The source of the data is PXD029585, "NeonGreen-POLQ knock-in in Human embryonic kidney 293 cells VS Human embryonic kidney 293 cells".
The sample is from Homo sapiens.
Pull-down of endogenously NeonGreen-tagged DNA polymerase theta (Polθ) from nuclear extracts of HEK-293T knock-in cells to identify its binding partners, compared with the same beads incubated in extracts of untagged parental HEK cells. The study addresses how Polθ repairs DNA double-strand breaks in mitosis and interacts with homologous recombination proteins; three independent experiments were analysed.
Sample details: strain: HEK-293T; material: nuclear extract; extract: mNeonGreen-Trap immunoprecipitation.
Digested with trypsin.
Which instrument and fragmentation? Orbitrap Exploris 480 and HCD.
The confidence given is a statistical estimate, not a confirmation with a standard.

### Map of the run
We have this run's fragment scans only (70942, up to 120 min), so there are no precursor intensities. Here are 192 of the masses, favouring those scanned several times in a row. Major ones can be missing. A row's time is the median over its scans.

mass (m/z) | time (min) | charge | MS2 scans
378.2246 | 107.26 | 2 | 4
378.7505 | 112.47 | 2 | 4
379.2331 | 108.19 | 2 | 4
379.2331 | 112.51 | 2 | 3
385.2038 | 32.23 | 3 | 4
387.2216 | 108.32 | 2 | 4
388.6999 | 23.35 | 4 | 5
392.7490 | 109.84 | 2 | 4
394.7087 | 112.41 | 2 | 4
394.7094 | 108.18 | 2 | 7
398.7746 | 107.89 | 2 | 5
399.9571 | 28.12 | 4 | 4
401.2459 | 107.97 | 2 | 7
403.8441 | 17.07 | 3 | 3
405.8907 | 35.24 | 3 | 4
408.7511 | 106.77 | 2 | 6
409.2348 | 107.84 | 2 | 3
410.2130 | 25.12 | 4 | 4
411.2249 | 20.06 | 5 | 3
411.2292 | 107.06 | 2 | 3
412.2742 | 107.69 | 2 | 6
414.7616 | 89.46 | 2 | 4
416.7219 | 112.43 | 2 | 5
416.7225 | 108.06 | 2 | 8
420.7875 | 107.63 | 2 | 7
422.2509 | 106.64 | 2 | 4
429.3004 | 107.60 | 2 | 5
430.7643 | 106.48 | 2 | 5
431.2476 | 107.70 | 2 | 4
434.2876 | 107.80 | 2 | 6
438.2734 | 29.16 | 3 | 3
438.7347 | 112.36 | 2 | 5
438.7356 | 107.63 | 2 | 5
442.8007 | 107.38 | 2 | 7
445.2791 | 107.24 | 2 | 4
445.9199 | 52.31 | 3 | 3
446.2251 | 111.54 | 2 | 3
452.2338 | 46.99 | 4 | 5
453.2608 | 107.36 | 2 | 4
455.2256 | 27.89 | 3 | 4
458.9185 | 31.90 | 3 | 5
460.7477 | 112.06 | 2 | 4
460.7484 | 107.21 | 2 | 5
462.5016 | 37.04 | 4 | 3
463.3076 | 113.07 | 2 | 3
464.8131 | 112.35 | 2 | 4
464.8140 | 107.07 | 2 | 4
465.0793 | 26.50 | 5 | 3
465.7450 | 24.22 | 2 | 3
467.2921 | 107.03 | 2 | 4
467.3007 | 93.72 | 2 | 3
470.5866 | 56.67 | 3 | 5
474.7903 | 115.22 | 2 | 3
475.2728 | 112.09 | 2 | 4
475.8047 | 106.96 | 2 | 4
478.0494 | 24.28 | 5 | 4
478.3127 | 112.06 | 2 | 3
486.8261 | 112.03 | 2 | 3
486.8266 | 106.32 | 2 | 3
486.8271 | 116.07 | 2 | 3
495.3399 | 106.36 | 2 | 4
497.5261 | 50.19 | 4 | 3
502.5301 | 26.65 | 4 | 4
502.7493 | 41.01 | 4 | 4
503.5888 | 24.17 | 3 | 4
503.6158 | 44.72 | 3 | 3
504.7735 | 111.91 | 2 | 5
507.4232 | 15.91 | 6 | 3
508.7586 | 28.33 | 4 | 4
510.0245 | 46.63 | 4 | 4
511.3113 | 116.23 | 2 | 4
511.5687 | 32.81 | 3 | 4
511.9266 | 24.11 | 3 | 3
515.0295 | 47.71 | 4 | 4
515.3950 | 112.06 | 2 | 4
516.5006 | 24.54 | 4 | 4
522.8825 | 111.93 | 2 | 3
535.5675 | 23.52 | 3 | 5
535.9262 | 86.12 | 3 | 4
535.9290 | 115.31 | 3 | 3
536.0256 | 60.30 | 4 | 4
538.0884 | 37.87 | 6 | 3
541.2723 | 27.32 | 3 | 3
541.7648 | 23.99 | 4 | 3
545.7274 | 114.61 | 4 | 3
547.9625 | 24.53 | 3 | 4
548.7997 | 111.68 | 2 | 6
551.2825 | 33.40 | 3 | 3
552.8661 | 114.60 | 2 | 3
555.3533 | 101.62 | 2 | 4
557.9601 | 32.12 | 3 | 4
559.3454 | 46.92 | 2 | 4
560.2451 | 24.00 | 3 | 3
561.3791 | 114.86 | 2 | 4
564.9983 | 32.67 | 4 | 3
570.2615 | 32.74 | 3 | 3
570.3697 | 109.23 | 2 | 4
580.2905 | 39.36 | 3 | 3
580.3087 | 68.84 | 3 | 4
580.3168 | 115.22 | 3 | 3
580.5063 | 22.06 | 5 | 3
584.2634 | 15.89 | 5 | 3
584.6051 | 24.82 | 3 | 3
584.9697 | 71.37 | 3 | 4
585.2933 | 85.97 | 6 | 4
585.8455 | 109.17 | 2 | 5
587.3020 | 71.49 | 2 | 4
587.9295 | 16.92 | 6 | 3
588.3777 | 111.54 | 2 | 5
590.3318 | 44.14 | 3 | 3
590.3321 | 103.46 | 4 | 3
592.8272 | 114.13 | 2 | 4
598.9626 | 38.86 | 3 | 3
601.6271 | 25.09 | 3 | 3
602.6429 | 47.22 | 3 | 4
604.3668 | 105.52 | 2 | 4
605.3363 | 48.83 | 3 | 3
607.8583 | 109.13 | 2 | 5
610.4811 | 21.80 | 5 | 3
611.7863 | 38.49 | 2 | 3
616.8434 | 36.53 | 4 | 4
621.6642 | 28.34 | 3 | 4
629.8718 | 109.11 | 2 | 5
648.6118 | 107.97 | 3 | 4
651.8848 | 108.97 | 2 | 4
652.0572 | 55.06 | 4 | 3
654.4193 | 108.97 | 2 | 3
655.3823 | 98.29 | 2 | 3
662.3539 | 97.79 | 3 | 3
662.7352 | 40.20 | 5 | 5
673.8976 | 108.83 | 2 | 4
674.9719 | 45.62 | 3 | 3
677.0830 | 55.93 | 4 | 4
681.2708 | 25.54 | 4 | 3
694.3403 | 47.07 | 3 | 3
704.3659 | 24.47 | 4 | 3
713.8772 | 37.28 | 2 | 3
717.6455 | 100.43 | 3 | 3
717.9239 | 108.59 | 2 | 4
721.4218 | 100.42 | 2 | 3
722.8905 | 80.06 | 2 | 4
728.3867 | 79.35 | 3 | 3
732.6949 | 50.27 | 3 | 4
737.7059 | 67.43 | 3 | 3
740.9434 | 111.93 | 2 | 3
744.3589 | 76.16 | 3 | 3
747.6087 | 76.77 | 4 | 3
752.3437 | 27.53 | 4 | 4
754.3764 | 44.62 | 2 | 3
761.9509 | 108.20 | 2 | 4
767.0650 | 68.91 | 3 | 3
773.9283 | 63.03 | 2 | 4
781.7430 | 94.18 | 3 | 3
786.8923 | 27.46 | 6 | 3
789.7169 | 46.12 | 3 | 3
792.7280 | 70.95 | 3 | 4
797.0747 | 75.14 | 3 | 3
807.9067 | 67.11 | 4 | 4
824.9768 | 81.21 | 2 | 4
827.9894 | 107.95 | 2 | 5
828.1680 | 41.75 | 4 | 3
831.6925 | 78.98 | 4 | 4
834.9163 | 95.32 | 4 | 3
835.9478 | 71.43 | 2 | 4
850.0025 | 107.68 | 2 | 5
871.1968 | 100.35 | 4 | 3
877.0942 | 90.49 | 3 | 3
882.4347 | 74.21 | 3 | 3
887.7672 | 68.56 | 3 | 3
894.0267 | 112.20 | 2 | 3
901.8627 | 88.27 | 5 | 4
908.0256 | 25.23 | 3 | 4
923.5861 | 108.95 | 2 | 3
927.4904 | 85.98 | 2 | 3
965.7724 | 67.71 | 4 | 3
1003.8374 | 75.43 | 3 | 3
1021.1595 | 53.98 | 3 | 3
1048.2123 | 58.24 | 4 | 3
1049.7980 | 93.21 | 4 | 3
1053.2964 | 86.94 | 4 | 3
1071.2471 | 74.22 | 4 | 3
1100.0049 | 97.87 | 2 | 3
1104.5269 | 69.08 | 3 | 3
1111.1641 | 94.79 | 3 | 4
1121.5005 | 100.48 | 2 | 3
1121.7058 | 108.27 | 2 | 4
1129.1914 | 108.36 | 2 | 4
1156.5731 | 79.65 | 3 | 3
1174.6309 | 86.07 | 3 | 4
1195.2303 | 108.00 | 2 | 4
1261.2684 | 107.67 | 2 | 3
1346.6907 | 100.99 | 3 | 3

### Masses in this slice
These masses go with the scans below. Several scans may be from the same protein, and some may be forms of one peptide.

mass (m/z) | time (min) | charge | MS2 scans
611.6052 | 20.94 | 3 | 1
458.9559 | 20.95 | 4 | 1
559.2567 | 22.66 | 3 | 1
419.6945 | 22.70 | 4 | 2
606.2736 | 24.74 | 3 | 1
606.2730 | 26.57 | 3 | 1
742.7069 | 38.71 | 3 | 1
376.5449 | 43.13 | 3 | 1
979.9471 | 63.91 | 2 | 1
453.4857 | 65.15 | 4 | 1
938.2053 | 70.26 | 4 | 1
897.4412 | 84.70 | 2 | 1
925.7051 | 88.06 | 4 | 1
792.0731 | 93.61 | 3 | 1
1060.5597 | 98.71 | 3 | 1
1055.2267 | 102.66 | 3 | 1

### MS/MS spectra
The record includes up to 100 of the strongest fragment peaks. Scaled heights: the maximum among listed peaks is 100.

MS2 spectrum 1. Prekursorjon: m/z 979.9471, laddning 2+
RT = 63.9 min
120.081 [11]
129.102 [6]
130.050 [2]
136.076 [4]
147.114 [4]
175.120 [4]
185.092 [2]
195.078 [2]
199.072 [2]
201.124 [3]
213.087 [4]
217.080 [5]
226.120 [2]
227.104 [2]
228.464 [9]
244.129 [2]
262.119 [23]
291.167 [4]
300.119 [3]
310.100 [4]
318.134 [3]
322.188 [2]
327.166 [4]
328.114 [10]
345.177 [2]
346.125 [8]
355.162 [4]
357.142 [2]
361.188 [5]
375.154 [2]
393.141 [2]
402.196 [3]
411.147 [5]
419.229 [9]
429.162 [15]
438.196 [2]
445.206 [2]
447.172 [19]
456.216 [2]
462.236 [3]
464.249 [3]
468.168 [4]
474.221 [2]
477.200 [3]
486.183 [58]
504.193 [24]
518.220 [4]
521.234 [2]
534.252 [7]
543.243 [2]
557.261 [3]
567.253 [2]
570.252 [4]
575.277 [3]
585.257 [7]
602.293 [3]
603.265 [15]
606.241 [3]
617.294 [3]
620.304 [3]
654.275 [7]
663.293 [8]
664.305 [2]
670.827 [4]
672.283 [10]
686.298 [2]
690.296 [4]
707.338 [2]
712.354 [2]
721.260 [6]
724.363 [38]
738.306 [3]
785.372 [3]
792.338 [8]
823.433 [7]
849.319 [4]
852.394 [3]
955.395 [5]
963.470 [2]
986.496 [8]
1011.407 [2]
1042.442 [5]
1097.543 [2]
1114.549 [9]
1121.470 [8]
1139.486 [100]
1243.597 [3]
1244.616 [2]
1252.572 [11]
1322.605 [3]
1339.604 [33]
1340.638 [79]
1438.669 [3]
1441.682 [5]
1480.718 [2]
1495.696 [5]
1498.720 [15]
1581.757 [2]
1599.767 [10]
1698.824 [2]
Peak labels:
| m/z | ion |
|---|---|
| 175.120 | y1 |
| 201.124 | b2 |
| 445.206 | y4-NH3 |
| 462.236 | y4 |
| 602.293 | y6-H2O |
| 620.304 | y6 |
| 1339.604 | b13 |
Candidate sequences:
* SLATGPEQSDICHTGSEAR (confidence 60%)
* none of these (confidence 40%)
Likely interfering peptide: FNVTGTPEQYVPYSTTR, charge 2, m/z 980.48; its peaks: b2 262.119, b3 361.188, y4 464.249, y6 724.363, y7 823.433, y8 986.496, y10 1243.597, y13 1498.720, y14 1599.767

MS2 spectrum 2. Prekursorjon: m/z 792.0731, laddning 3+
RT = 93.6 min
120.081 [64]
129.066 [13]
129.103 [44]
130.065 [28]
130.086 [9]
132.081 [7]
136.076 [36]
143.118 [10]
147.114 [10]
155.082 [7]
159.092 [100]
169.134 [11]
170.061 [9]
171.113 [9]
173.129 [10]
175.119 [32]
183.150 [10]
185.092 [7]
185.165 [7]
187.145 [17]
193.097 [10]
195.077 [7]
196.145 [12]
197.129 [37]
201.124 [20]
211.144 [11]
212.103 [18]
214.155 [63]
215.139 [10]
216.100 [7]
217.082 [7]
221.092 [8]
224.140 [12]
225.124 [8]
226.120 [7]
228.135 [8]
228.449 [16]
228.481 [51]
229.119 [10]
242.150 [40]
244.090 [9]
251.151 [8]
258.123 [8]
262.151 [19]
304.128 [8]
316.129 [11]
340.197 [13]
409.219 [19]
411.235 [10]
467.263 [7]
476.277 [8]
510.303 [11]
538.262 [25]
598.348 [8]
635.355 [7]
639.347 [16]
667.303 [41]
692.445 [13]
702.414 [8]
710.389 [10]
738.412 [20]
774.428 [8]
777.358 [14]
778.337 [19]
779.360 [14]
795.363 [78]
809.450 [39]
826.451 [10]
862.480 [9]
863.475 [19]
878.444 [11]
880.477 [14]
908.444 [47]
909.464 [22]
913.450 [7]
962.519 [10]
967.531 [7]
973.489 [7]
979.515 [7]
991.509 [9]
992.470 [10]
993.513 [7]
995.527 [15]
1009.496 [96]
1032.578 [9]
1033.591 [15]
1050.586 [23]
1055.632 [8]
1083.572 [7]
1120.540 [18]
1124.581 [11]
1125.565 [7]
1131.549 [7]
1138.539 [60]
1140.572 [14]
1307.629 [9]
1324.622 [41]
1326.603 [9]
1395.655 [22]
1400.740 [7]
Peak labels:
| m/z | ion |
|---|---|
| 120.081 | Imm-F |
| 143.118 | AV-CO internal |
| 159.092 | Imm-W |
| 171.113 | AV internal |
| 175.119 | y1 |
| 183.150 | LP-CO internal |
| 187.145 | TL-CO internal |
| 197.129 | TL-H2O internal |
| 201.124 | VE-CO internal |
| 211.144 | LP internal |
| 212.103 | PN internal |
| 214.155 | a2 |
| 215.139 | TL internal |
| 224.140 | b2-H2O |
| 225.124 | b2-NH3 |
| 229.119 | VE internal |
| 242.150 | b2 |
| 258.123 | AW internal |
| 262.151 | y2 |
| 316.129 | WE internal |
| 340.197 | PNK internal |
| 409.219 | y3 |
| 411.235 | PNKA internal |
| 510.303 | PNKAV internal |
| 538.262 | y4 |
| 635.355 | b6-NH3 |
| 639.347 | PNKAVE internal |
| 667.303 | y5 |
| 777.358 | y6-H2O |
| 778.337 | y6-NH3 |
| 795.363 | y6 |
| 862.480 | b8-H2O |
| 908.444 | y7 |
| 992.470 | y8-NH3 |
| 1009.496 | y8 |
| 1032.578 | b10-H2O |
| 1050.586 | b10 |
| 1138.539 | y9 |
| 1324.622 | y10 |
| 1395.655 | y11 |
Candidate sequences:
* QLPNKAVEVAWETLQEEFSR (confidence 99%)

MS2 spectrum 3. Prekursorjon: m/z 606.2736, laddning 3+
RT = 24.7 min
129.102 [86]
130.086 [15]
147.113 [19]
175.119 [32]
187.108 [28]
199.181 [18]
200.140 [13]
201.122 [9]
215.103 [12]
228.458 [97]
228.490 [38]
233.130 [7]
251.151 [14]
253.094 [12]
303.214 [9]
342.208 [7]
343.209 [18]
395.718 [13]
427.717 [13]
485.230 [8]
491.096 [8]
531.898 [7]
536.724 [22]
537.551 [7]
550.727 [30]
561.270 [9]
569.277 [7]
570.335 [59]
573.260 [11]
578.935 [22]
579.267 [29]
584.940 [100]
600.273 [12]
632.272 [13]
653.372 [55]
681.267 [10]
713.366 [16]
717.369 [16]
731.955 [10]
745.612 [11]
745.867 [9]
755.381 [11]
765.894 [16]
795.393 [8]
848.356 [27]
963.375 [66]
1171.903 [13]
Peak labels:
| m/z | ion |
|---|---|
| 175.119 | y1 |
| 343.209 | y3 |
| 395.718 | y8-CH4SO²⁺ |
| 427.717 | y8²⁺ |
| 485.230 | y9²⁺ |
| 550.727 | b10²⁺ |
| 570.335 | y6 |
| 584.940 | precursor-CH4SO³⁺ |
| 600.273 | precursor-H2O³⁺ |
| 632.272 | b6 |
| 653.372 | y7-CH4SO |
| 681.267 | b13²⁺ |
| 717.369 | y7 |
| 848.356 | b8 |
| 963.375 | b9 |
Candidate sequences:
* RGGTMETDDHM[Oxidation]GGIPAR (confidence 99%)

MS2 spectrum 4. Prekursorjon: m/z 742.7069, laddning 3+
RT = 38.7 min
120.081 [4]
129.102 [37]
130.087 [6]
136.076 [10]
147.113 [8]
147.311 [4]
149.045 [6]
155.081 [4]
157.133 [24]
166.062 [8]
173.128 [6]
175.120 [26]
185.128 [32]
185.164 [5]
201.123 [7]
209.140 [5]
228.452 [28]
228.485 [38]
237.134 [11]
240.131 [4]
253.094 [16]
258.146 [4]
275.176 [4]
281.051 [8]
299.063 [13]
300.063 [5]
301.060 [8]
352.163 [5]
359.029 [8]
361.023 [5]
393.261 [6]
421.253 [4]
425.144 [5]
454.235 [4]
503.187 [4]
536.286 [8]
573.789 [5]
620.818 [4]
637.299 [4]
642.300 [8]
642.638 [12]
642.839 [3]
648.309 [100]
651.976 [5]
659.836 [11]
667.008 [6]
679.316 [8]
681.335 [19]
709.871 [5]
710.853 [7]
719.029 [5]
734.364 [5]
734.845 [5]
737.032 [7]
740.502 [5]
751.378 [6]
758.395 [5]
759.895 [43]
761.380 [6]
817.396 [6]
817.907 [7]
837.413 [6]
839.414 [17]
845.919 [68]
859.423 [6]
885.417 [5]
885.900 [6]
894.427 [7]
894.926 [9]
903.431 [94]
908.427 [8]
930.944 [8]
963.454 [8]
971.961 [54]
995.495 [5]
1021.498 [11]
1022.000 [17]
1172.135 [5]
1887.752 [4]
Peak labels:
| m/z | ion |
|---|---|
| 120.081 | Imm-F |
| 136.076 | Imm-Y |
| 155.081 | PG internal |
| 157.133 | a2 |
| 173.128 | TV-CO internal |
| 175.120 | y1 |
| 185.128 | b2 |
| 201.123 | TV internal |
| 209.140 | VH-CO internal |
| 237.134 | VH internal |
| 253.094 | HD internal |
| 352.163 | VHD internal |
| 393.261 | a4 |
| 421.253 | b4 |
| 425.144 | HDGD internal |
| 536.286 | b5 |
| 648.309 | y17³⁺ |
| 659.836 | y11²⁺ |
| 681.335 | y18³⁺ |
| 719.029 | y19³⁺ |
| 734.364 | b14-NH3²⁺ |
| 737.032 | precursor-NH3³⁺ |
| 751.378 | y13-NH3²⁺ |
| 759.895 | y13²⁺ |
| 837.413 | y15-NH3²⁺ |
| 839.414 | y7 |
| 845.919 | y15²⁺ |
| 894.427 | y16-H2O²⁺ |
| 894.926 | y16-NH3²⁺ |
| 903.431 | y16²⁺ |
| 963.454 | y17-NH3²⁺ |
| 971.961 | y17²⁺ |
| 1021.498 | y18²⁺ |
| 1022.000 | y18²⁺ M+1 |
Candidate sequences:
* ALVHDGDTVSVHRPGFYAER (confidence 99%)

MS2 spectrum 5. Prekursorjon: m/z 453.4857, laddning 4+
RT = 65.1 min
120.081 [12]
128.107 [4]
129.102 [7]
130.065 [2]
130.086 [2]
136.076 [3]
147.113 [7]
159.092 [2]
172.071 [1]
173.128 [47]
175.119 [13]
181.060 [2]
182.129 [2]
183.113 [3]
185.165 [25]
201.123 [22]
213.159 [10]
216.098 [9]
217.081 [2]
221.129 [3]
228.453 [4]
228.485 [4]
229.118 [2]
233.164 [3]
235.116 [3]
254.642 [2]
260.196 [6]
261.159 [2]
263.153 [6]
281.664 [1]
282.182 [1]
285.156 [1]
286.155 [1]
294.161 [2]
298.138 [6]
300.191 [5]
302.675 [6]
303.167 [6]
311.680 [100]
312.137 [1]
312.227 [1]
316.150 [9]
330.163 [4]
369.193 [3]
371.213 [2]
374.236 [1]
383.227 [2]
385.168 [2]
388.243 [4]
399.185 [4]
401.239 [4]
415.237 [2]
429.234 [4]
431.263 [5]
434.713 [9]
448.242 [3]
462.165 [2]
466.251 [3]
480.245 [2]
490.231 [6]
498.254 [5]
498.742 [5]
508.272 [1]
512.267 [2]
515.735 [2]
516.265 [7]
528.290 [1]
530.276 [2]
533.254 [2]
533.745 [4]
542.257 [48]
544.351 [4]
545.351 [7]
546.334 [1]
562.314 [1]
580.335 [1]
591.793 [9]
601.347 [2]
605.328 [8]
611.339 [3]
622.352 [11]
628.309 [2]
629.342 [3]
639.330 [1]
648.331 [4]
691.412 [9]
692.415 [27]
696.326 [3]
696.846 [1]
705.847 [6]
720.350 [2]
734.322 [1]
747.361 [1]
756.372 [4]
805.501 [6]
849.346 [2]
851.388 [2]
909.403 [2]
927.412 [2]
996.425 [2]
Peak labels:
| m/z | ion |
|---|---|
| 130.086 | y3³⁺ |
| 173.128 | a2 |
| 175.119 | y1 |
| 183.113 | b2-H2O |
| 185.165 | IV-CO internal |
| 201.123 | b2 |
| 213.159 | IV internal |
| 216.098 | SQ internal |
| 217.081 | TD internal |
| 229.118 | DL internal |
| 235.116 | PH internal |
| 254.642 | y4-NH3²⁺ |
| 263.153 | y4²⁺ |
| 282.182 | b3-H2O |
| 298.138 | VTD-H2O internal |
| 300.191 | b3 |
| 303.167 | y5-NH3²⁺ |
| 311.680 | y5²⁺ |
| 316.150 | VTD internal |
| 330.163 | TDL internal |
| 369.193 | y6²⁺ |
| 371.213 | y3-NH3 |
| 383.227 | b4-H2O |
| 388.243 | y3 |
| 401.239 | b4 |
| 429.234 | IVTD internal |
| 434.713 | y7²⁺ |
| 448.242 | PHGR internal |
| 462.165 | SQMD internal |
| 490.231 | y8-NH3²⁺ |
| 498.254 | b5-H2O |
| 498.742 | y8²⁺ |
| 508.272 | y4-NH3 |
| 516.265 | b5 |
| 533.254 | y9-H2O²⁺ |
| 533.745 | y9-NH3²⁺ |
| 542.257 | y9²⁺ |
| 591.793 | y10²⁺ |
| 605.328 | y5-NH3 |
| 611.339 | b6-H2O |
| 622.352 | y5 |
| 639.330 | y11-H2O²⁺ |
| 648.331 | y11²⁺ |
| 696.846 | y12-H2O²⁺ |
| 705.847 | y12²⁺ |
| 720.350 | y6-NH3 |
| 747.361 | y13-H2O²⁺ |
| 756.372 | y13²⁺ |
| 851.388 | y7-NH3 |
Candidate sequences:
* SIVTDLVSQMDPHGRR (confidence 99%)

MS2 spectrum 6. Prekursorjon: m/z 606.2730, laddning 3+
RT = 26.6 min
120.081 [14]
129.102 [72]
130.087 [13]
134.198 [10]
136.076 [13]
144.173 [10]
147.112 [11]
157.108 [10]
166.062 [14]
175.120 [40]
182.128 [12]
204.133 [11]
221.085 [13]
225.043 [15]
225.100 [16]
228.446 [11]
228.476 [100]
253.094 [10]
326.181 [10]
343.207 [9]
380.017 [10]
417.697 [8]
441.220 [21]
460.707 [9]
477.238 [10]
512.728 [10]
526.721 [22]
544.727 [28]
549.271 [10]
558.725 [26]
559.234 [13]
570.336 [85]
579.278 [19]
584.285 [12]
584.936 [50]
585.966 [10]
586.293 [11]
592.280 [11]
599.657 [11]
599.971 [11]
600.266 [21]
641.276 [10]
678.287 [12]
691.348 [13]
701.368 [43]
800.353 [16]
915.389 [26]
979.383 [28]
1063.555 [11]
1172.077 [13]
The same precursor as scan 3, but 2 min later. A modification may sit on another residue here, which would move the fragments between the two sites. Recurring here: that scan's y1, y3 and y6.
Peak labels:
| m/z | ion |
|---|---|
| 157.108 | y1-H2O |
| 175.120 | y1 |
| 326.181 | y3-NH3 |
| 343.207 | y3 |
| 477.238 | y9²⁺ |
| 558.725 | b10²⁺ |
| 570.336 | y6 |
| 584.285 | b6-CH4SO |
| 600.266 | precursor-H2O³⁺ |
| 641.276 | y12-NH3²⁺ |
| 701.368 | y7 |
| 800.353 | b8-CH4SO |
| 915.389 | b9-CH4SO |
| 979.383 | b9 |
Candidate sequences:
* RGGTM[Oxidation]ETDDHMGGIPAR (confidence 90%)

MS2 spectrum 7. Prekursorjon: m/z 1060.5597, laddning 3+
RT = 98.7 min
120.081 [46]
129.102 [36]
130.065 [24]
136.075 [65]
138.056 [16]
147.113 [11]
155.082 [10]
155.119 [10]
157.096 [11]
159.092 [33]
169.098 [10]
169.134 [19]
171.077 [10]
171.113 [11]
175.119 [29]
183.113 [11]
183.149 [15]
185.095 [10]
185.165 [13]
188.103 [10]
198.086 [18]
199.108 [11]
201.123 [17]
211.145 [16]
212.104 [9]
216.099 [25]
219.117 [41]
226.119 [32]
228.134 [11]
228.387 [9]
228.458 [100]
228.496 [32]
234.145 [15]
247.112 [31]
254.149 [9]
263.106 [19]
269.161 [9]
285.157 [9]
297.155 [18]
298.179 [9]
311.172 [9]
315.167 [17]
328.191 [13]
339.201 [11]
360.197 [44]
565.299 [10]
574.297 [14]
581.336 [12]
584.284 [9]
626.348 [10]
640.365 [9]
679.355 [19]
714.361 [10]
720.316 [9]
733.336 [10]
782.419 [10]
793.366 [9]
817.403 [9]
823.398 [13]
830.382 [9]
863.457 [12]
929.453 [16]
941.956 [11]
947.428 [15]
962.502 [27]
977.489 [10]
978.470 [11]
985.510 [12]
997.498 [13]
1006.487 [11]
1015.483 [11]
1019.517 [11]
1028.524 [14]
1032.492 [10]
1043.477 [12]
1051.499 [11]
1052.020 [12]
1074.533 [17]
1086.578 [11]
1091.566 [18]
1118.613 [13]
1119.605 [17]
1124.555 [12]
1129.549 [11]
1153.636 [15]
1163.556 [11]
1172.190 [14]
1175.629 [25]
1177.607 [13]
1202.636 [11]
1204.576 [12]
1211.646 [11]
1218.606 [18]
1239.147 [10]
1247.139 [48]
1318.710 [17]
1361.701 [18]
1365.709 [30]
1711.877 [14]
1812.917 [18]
Peak labels:
| m/z | ion |
|---|---|
| 120.081 | Imm-F |
| 129.102 | y1-H2O |
| 147.113 | y1 |
| 183.113 | b2-CH4SO |
| 219.117 | a2 |
| 234.145 | y2 |
| 247.112 | b2 |
| 254.149 | PGV internal |
| 297.155 | NTV-H2O internal |
| 315.167 | NTV internal |
| 339.201 | y6-NH3²⁺ |
| 360.197 | b3 |
| 574.297 | b5 |
| 581.336 | y5 |
| 1153.636 | y10 |
| 1247.139 | y24²⁺ |
| 1365.709 | y12 |
| 1711.877 | y16 |
| 1812.917 | y17 |
Candidate sequences:
* M[Oxidation]VLVDLPGVINTVTSGMAPDTKETIFSISK (confidence 90%)

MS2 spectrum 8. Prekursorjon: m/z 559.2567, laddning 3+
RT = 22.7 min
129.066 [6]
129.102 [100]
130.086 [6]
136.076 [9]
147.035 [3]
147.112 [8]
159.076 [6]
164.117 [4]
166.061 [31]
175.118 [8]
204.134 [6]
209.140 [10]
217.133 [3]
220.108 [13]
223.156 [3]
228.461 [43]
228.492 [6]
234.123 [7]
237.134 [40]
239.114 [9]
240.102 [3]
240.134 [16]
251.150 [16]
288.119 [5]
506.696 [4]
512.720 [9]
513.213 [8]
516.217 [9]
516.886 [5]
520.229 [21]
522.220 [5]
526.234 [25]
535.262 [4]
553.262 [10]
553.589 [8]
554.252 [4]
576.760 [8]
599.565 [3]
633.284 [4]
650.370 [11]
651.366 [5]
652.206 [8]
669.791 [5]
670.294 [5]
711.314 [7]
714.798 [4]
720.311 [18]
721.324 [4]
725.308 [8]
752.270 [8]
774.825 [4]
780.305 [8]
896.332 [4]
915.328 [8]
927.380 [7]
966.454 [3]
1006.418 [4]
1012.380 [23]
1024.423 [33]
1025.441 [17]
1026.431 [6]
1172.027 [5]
Peak labels:
| m/z | ion |
|---|---|
| 129.102 | y1-H2O |
| 130.086 | y1-NH3 |
| 147.112 | y1 |
| 209.140 | a2 |
| 237.134 | b2 |
| 288.119 | TGE internal |
| 512.720 | y9²⁺ |
| 526.234 | y14³⁺ |
| 553.262 | precursor-H2O³⁺ |
| 553.589 | precursor-NH3³⁺ |
| 576.760 | y10²⁺ |
| 669.791 | y12²⁺ |
| 670.294 | y12²⁺ M+1 |
| 711.314 | y13-H2O²⁺ |
| 720.311 | y13²⁺ |
| 780.305 | y7 |
| 927.380 | y8 |
| 966.454 | b9-NH3 |
| 1006.418 | y9-H2O |
| 1024.423 | y9 |
Candidate sequences:
* VHTGEKPFSCPECNK (confidence 99%)

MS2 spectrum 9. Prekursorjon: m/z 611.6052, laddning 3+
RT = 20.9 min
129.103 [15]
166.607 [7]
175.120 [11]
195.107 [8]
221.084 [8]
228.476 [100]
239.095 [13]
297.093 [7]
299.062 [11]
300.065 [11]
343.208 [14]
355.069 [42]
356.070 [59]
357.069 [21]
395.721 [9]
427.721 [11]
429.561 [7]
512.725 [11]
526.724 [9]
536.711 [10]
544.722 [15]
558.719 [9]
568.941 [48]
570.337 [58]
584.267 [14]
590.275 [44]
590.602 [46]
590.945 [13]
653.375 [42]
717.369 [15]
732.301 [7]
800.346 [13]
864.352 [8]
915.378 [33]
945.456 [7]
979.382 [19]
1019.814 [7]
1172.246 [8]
Relative to scan 3, the neutral mass is about 15.99 Da heavier. The peaks in common include that scan's y1, y3, y6, y7 and y8²⁺. Shifted by that mass, divided by the ion's charge: that scan's b8 to 864.352, b9 to 979.382, b10²⁺ to 558.719.
Peak labels:
| m/z | ion |
|---|---|
| 175.120 | y1 |
| 343.208 | y3 |
| 395.721 | y8-CH4SO²⁺ |
| 427.721 | y8²⁺ |
| 558.719 | b10²⁺ |
| 570.337 | y6 |
| 584.267 | y11-H2O²⁺ |
| 590.275 | precursor-CH4SO³⁺ |
| 653.375 | y7-CH4SO |
| 717.369 | y7 |
| 732.301 | b7-NH3 |
| 864.352 | b8 |
| 915.378 | b9-CH4SO |
| 979.382 | b9 |
Candidate sequences:
* RGGTM[Oxidation]ETDDHM[Oxidation]GGIPAR (confidence 90%)

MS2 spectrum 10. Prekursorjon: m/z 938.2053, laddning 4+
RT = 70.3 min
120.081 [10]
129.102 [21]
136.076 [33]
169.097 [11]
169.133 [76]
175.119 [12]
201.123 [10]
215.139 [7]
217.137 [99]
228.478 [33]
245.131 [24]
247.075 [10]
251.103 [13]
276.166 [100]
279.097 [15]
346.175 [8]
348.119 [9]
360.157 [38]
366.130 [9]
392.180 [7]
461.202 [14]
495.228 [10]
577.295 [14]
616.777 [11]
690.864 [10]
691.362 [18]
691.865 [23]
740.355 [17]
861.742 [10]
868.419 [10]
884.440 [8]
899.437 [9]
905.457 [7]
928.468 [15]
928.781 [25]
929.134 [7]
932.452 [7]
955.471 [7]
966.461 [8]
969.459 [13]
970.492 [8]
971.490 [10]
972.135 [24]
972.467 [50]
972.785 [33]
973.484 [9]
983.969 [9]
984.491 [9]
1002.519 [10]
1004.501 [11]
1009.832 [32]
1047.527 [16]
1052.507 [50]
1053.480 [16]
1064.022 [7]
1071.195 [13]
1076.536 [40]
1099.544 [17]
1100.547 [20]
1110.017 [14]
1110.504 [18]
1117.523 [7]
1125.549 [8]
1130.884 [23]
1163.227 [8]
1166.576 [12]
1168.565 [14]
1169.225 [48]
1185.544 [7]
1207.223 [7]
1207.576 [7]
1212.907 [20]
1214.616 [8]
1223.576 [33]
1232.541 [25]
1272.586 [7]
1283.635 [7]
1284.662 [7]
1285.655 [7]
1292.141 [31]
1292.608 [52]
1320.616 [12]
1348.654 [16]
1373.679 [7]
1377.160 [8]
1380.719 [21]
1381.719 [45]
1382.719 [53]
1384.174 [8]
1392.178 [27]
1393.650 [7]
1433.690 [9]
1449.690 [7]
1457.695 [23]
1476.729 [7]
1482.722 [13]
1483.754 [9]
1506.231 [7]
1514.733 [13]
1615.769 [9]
Peak labels:
| m/z | ion |
|---|---|
| 136.076 | Imm-Y |
| 175.119 | y1 |
| 201.123 | SL internal |
| 217.137 | a2 |
| 245.131 | b2 |
| 247.075 | MD internal |
| 251.103 | YS internal |
| 276.166 | y2 |
| 279.097 | DY internal |
| 348.119 | DYS-H2O internal |
| 360.157 | b3 |
| 366.130 | DYS internal |
| 577.295 | y5 |
| 740.355 | y6 |
| 861.742 | y22³⁺ |
| 868.419 | y7 |
| 884.440 | y15²⁺ |
| 899.437 | y23³⁺ |
| 928.468 | y24³⁺ |
| 969.459 | y8 |
| 972.135 | y25³⁺ |
| 972.467 | y25³⁺ M+1 |
| 983.969 | y17²⁺ |
| 1009.832 | y26³⁺ |
| 1047.527 | y27³⁺ |
| 1052.507 | y18²⁺ |
| 1076.536 | y28³⁺ |
| 1110.017 | y19²⁺ |
| 1125.549 | b19-H2O²⁺ |
| 1130.884 | y29³⁺ |
| 1166.576 | y20²⁺ |
| 1169.225 | y30³⁺ |
| 1185.544 | y10 |
| 1212.907 | y31³⁺ |
| 1223.576 | y21²⁺ |
| 1272.586 | y11 |
| 1348.654 | y23²⁺ |
| 1392.178 | y24²⁺ |
| 1457.695 | y25²⁺ |
| 1482.722 | y13 |
| 1514.733 | b13-NH3 |
Candidate sequences:
* IMDYSLLMSIHNIDHAQREPLSSETQYSVDTR (confidence 99%)

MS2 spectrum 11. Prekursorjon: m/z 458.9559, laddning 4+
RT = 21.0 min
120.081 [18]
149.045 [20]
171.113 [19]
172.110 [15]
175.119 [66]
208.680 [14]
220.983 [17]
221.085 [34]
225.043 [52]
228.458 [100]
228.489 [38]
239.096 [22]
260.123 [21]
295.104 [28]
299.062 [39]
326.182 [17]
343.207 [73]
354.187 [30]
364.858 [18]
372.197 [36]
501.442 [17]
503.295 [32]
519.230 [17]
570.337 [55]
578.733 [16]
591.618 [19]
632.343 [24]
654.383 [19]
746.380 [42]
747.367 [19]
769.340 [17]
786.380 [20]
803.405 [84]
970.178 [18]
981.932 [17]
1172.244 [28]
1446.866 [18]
Same neutral mass as scan 9, at another charge and at about the same time. The peaks in common include that scan's y1, y3 and y6.
Peak labels:
| m/z | ion |
|---|---|
| 172.110 | y3²⁺ |
| 175.119 | y1 |
| 260.123 | b5²⁺ |
| 326.182 | y3-NH3 |
| 343.207 | y3 |
| 354.187 | b4-H2O |
| 372.197 | b4 |
| 519.230 | b5 |
| 570.337 | y6 |
Candidate sequences:
* RGGTM[Oxidation]ETDDHM[Oxidation]GGIPAR (confidence 90%)

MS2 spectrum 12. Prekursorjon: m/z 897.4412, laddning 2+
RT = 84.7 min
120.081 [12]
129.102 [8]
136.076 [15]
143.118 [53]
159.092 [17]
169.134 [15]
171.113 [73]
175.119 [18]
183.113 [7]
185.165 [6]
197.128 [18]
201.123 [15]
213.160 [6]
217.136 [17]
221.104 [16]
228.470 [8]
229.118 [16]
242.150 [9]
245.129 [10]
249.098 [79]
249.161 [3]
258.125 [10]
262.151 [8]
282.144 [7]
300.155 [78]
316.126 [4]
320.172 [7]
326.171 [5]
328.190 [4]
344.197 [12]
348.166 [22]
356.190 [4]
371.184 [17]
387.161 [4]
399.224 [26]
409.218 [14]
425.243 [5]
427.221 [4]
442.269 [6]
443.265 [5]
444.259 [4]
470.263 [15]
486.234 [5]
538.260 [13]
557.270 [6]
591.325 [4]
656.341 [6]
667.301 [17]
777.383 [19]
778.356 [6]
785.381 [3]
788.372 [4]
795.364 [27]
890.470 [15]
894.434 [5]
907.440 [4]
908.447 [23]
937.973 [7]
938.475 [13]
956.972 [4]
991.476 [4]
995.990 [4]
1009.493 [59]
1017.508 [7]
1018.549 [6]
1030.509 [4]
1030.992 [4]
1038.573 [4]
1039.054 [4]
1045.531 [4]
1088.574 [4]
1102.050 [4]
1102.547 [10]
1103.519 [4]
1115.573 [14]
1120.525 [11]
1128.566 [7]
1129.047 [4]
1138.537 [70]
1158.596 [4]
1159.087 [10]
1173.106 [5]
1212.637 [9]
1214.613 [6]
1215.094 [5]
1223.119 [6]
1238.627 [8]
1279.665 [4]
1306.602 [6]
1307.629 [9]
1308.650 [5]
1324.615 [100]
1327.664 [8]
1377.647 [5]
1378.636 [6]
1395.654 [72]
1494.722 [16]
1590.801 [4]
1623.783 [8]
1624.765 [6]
Compared with scan 2, this peptide measures about 580.33 Da lighter. Shared peaks include scan 2's y4, y5, y6, y7, y8, y9, y10 and y11. Moved by the same mass: scan 2's b10 to 470.263 (b5 here).
Peak labels:
| m/z | ion |
|---|---|
| 120.081 | Imm-F |
| 143.118 | a2 |
| 159.092 | Imm-W |
| 171.113 | b2 |
| 175.119 | y1 |
| 201.123 | VE-CO internal |
| 229.118 | VE internal |
| 242.150 | LQ internal |
| 258.125 | AW internal |
| 262.151 | y2 |
| 282.144 | b3-H2O |
| 300.155 | b3 |
| 316.126 | WE internal |
| 399.224 | b4 |
| 409.218 | y3 |
| 442.269 | a5 |
| 470.263 | b5 |
| 486.234 | EVAW internal |
| 538.260 | y4 |
| 656.341 | b6 |
| 667.301 | y5 |
| 785.381 | b7 |
| 795.364 | y6 |
| 908.447 | y7 |
| 991.476 | y8-H2O |
| 1009.493 | y8 |
| 1120.525 | y9-H2O |
| 1138.537 | y9 |
| 1306.602 | y10-H2O |
| 1324.615 | y10 |
| 1377.647 | y11-H2O |
| 1378.636 | y11-NH3 |
| 1395.654 | y11 |
| 1494.722 | y12 |
Candidate sequences:
* AVEVAWETLQEEFSR (confidence 99%)

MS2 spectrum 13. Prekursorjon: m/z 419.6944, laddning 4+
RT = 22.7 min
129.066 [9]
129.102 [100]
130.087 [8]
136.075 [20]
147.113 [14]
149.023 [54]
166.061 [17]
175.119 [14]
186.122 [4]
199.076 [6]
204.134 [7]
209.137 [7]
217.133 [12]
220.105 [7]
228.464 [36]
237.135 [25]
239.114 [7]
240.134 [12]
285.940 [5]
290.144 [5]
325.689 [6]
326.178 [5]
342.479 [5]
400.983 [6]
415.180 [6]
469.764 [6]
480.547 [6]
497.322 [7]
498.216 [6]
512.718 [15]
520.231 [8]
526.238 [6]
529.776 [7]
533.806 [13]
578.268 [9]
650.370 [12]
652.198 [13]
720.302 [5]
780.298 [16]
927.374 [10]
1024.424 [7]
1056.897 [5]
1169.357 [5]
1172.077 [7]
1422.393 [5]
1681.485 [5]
Same neutral mass as scan 8, at another charge and at about the same time. Recurring here: that scan's b2, y1, y7, y8, y9, y9²⁺ and y14³⁺.
Peak labels:
| m/z | ion |
|---|---|
| 129.102 | y1-H2O |
| 130.087 | y1-NH3 |
| 147.113 | y1 |
| 209.137 | a2 |
| 237.135 | b2 |
| 480.547 | y13³⁺ |
| 512.718 | y9²⁺ |
| 526.238 | y14³⁺ |
| 780.298 | y7 |
| 927.374 | y8 |
| 1024.424 | y9 |
Candidate sequences:
* VHTGEKPFSCPECNK (confidence 90%)

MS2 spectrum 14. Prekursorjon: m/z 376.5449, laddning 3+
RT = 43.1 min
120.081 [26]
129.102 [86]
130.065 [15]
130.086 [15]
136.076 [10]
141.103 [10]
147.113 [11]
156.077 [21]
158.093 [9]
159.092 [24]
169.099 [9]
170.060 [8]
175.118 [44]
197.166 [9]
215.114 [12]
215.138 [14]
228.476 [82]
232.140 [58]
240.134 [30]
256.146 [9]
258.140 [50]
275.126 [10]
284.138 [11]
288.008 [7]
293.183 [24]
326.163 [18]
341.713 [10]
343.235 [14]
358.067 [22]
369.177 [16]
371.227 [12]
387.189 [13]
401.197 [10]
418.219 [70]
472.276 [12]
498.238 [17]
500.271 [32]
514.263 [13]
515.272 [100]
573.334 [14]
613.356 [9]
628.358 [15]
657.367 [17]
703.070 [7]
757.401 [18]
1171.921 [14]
Peak labels:
| m/z | ion |
|---|---|
| 158.093 | y1-NH3 |
| 159.092 | Imm-W |
| 175.118 | y1 |
| 215.114 | y2-NH3 |
| 215.138 | a2 |
| 232.140 | y2 |
| 256.146 | PW-CO internal |
| 258.140 | y4²⁺ |
| 284.138 | PW internal |
| 343.235 | a3 |
| 369.177 | EKE-H2O internal |
| 371.227 | b3 |
| 387.189 | EKE internal |
| 401.197 | y3-NH3 |
| 418.219 | y3 |
| 472.276 | a4 |
| 498.238 | y4-NH3 |
| 500.271 | b4 |
| 515.272 | y4 |
| 613.356 | b5 |
| 628.358 | y5 |
| 757.401 | y6 |
Candidate sequences:
* LEKELPWGR (confidence 99%)

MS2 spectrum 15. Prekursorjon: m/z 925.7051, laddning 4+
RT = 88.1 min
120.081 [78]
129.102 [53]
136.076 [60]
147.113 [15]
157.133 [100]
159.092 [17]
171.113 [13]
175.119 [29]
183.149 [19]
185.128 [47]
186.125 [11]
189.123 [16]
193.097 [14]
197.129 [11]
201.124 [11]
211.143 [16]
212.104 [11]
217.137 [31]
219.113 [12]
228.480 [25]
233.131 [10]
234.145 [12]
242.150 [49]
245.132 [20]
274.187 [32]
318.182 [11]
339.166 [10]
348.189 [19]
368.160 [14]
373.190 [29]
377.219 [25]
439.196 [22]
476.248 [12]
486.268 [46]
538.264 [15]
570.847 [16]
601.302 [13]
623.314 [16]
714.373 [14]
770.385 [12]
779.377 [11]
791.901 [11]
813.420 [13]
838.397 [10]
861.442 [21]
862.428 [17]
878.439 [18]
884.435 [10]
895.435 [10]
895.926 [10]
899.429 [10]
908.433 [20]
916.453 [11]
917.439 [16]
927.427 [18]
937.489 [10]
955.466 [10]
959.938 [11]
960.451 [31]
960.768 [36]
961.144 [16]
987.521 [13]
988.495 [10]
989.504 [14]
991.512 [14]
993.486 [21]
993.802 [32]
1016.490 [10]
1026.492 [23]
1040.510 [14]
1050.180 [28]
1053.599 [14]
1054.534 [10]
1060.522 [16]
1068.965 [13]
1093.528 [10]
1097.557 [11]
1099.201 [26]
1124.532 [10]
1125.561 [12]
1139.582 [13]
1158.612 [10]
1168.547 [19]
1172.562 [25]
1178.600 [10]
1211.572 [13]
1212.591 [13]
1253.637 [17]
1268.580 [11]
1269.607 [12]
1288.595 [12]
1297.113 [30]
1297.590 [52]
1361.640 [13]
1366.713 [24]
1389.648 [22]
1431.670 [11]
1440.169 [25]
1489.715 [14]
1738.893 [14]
Peak labels:
| m/z | ion |
|---|---|
| 120.081 | Imm-F |
| 129.102 | y1-H2O |
| 136.076 | Imm-Y |
| 147.113 | y1 |
| 157.133 | a2 |
| 185.128 | b2 |
| 234.145 | y2 |
| 242.150 | b3 |
| 318.182 | FAV internal |
| 348.189 | y3 |
| 368.160 | GYF internal |
| 439.196 | GYFA internal |
| 476.248 | y4 |
| 623.314 | b6 |
| 770.385 | y6 |
| 895.435 | y14²⁺ |
| 899.429 | y7 |
| 959.938 | y15²⁺ |
| 960.451 | y25³⁺ |
| 991.512 | b20²⁺ |
| 993.486 | y26³⁺ |
| 1016.490 | y16²⁺ |
| 1026.492 | b28³⁺ |
| 1050.180 | y28³⁺ |
| 1099.201 | y29³⁺ |
| 1124.532 | y18²⁺ |
| 1172.562 | y31³⁺ |
| 1211.572 | y20²⁺ |
| 1268.580 | y21²⁺ |
| 1288.595 | y22-NH3²⁺ |
| 1297.113 | y22²⁺ |
| 1389.648 | y24²⁺ |
| 1431.670 | y25-NH3²⁺ |
| 1440.169 | y25²⁺ |
| 1489.715 | y26²⁺ |
Candidate sequences:
* ALGYFAVVTGKGNSSESIEAIREYEEEFFQNSK (confidence 99%)

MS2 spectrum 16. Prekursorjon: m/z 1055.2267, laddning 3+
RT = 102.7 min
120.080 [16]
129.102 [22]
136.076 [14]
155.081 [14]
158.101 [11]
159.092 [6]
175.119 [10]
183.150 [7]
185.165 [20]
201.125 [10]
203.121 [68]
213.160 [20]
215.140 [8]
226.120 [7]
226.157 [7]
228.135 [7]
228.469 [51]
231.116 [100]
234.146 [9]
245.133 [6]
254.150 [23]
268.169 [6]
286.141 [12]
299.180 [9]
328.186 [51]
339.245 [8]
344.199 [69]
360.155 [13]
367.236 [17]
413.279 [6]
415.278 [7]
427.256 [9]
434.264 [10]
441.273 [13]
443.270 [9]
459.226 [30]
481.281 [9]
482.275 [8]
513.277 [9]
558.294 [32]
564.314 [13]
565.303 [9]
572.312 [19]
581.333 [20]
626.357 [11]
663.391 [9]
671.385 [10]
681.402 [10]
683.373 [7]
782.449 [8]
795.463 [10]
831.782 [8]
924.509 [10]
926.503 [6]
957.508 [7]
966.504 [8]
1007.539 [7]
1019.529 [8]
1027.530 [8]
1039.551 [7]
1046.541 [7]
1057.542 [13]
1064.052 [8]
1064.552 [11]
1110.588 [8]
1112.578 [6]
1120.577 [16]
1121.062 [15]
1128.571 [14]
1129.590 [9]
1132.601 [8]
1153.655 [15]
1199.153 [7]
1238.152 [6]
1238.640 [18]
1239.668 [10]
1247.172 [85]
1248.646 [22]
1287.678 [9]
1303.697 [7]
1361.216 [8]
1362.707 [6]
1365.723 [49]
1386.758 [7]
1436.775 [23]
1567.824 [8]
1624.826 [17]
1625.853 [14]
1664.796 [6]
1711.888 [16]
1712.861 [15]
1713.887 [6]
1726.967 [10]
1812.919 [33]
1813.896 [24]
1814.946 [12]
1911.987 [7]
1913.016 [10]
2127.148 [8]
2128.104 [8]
Relative to scan 7, this peptide measures about 16.00 Da lighter. Shared peaks include scan 7's y2, y5, y10, y12, y16 and y17. Shifted by that mass: that scan's b2 to 231.116, b3 to 344.199, b5 to 558.294.
Peak labels:
| m/z | ion |
|---|---|
| 120.080 | Imm-F |
| 129.102 | y1-H2O |
| 155.081 | PG internal |
| 185.165 | VL-CO internal |
| 201.125 | TV internal |
| 203.121 | a2 |
| 213.160 | VL internal |
| 215.140 | TI internal |
| 228.135 | IN internal |
| 231.116 | b2 |
| 234.146 | y2 |
| 254.150 | PGV internal |
| 268.169 | LPG internal |
| 328.186 | LVD internal |
| 344.199 | b3 |
| 367.236 | LPGV internal |
| 415.278 | a4 |
| 427.256 | VLVD internal |
| 434.264 | y4 |
| 441.273 | LVDL internal |
| 443.270 | b4 |
| 481.281 | PGVIN internal |
| 558.294 | b5 |
| 564.314 | y5-NH3 |
| 581.333 | y5 |
| 671.385 | b6 |
| 683.373 | y12²⁺ |
| 795.463 | y7 |
| 924.509 | b9 |
| 1064.052 | y20²⁺ |
| 1064.552 | y20²⁺ M+1 |
| 1120.577 | b22²⁺ |
| 1153.655 | y10 |
| 1238.152 | y24-H2O²⁺ |
| 1238.640 | y24-NH3²⁺ |
| 1247.172 | y24²⁺ |
| 1303.697 | y25²⁺ |
| 1361.216 | y26²⁺ |
| 1365.723 | y12 |
| 1436.775 | y13 |
| 1567.824 | y14 |
| 1624.826 | y15 |
| 1711.888 | y16 |
| 1812.919 | y17 |
| 1911.987 | y18 |
Candidate sequences:
* MVLVDLPGVINTVTSGMAPDTKETIFSISK (confidence 99%)

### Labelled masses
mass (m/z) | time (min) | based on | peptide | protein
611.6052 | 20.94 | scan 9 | RGGTM[Oxidation]ETDDHM[Oxidation]GGIPAR | PIP5K1A (or a close relative)
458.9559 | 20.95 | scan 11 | RGGTM[Oxidation]ETDDHM[Oxidation]GGIPAR | PIP5K1A (or a close relative)
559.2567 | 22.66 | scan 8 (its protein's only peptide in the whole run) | VHTGEKPFSCPECNK | ZNF425 (rests on one peptide)
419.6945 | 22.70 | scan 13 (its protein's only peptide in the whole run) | VHTGEKPFSCPECNK | ZNF425 (rests on one peptide)
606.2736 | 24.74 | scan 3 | RGGTMETDDHM[Oxidation]GGIPAR | PIP5K1A (or a close relative)
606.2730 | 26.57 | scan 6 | RGGTM[Oxidation]ETDDHMGGIPAR | PIP5K1A (or a close relative)
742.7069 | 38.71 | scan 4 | ALVHDGDTVSVHRPGFYAER | PIP5K1A
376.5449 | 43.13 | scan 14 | LEKELPWGR | ZSCAN25
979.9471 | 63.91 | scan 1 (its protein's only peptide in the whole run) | SLATGPEQSDICHTGSEAR (uncertain) | C8orf17, if the peptide is right (rests on one peptide)
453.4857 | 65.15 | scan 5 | SIVTDLVSQMDPHGRR | OPA1
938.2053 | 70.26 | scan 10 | IMDYSLLMSIHNIDHAQREPLSSETQYSVDTR | PIP5K1A (or a close relative)
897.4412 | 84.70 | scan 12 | AVEVAWETLQEEFSR | OPA1
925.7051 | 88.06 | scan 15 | ALGYFAVVTGKGNSSESIEAIREYEEEFFQNSK | OPA1
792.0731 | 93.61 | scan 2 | QLPNKAVEVAWETLQEEFSR | OPA1
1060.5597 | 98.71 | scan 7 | M[Oxidation]VLVDLPGVINTVTSGMAPDTKETIFSISK | OPA1
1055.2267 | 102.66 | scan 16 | MVLVDLPGVINTVTSGMAPDTKETIFSISK | OPA1

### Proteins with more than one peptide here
- Scans 2, 5, 7, 12, 15 and 16: 5 peptides of Dynamin-like GTPase OPA1, mitochondrial (OPA1, O60313). These scans cover residues 394-423, 446-461, 495-527 and 664-683 of its 960 residues.
- Scans 3, 4, 6, 9, 10 and 11: 3 peptides of Phosphatidylinositol 4-phosphate 5-kinase type-1 alpha (PIP5K1A, Q99755). These scans cover residues 320-351, 373-389 and 421-440 of its 562 residues. 2 of the peptides could also come from a close relative.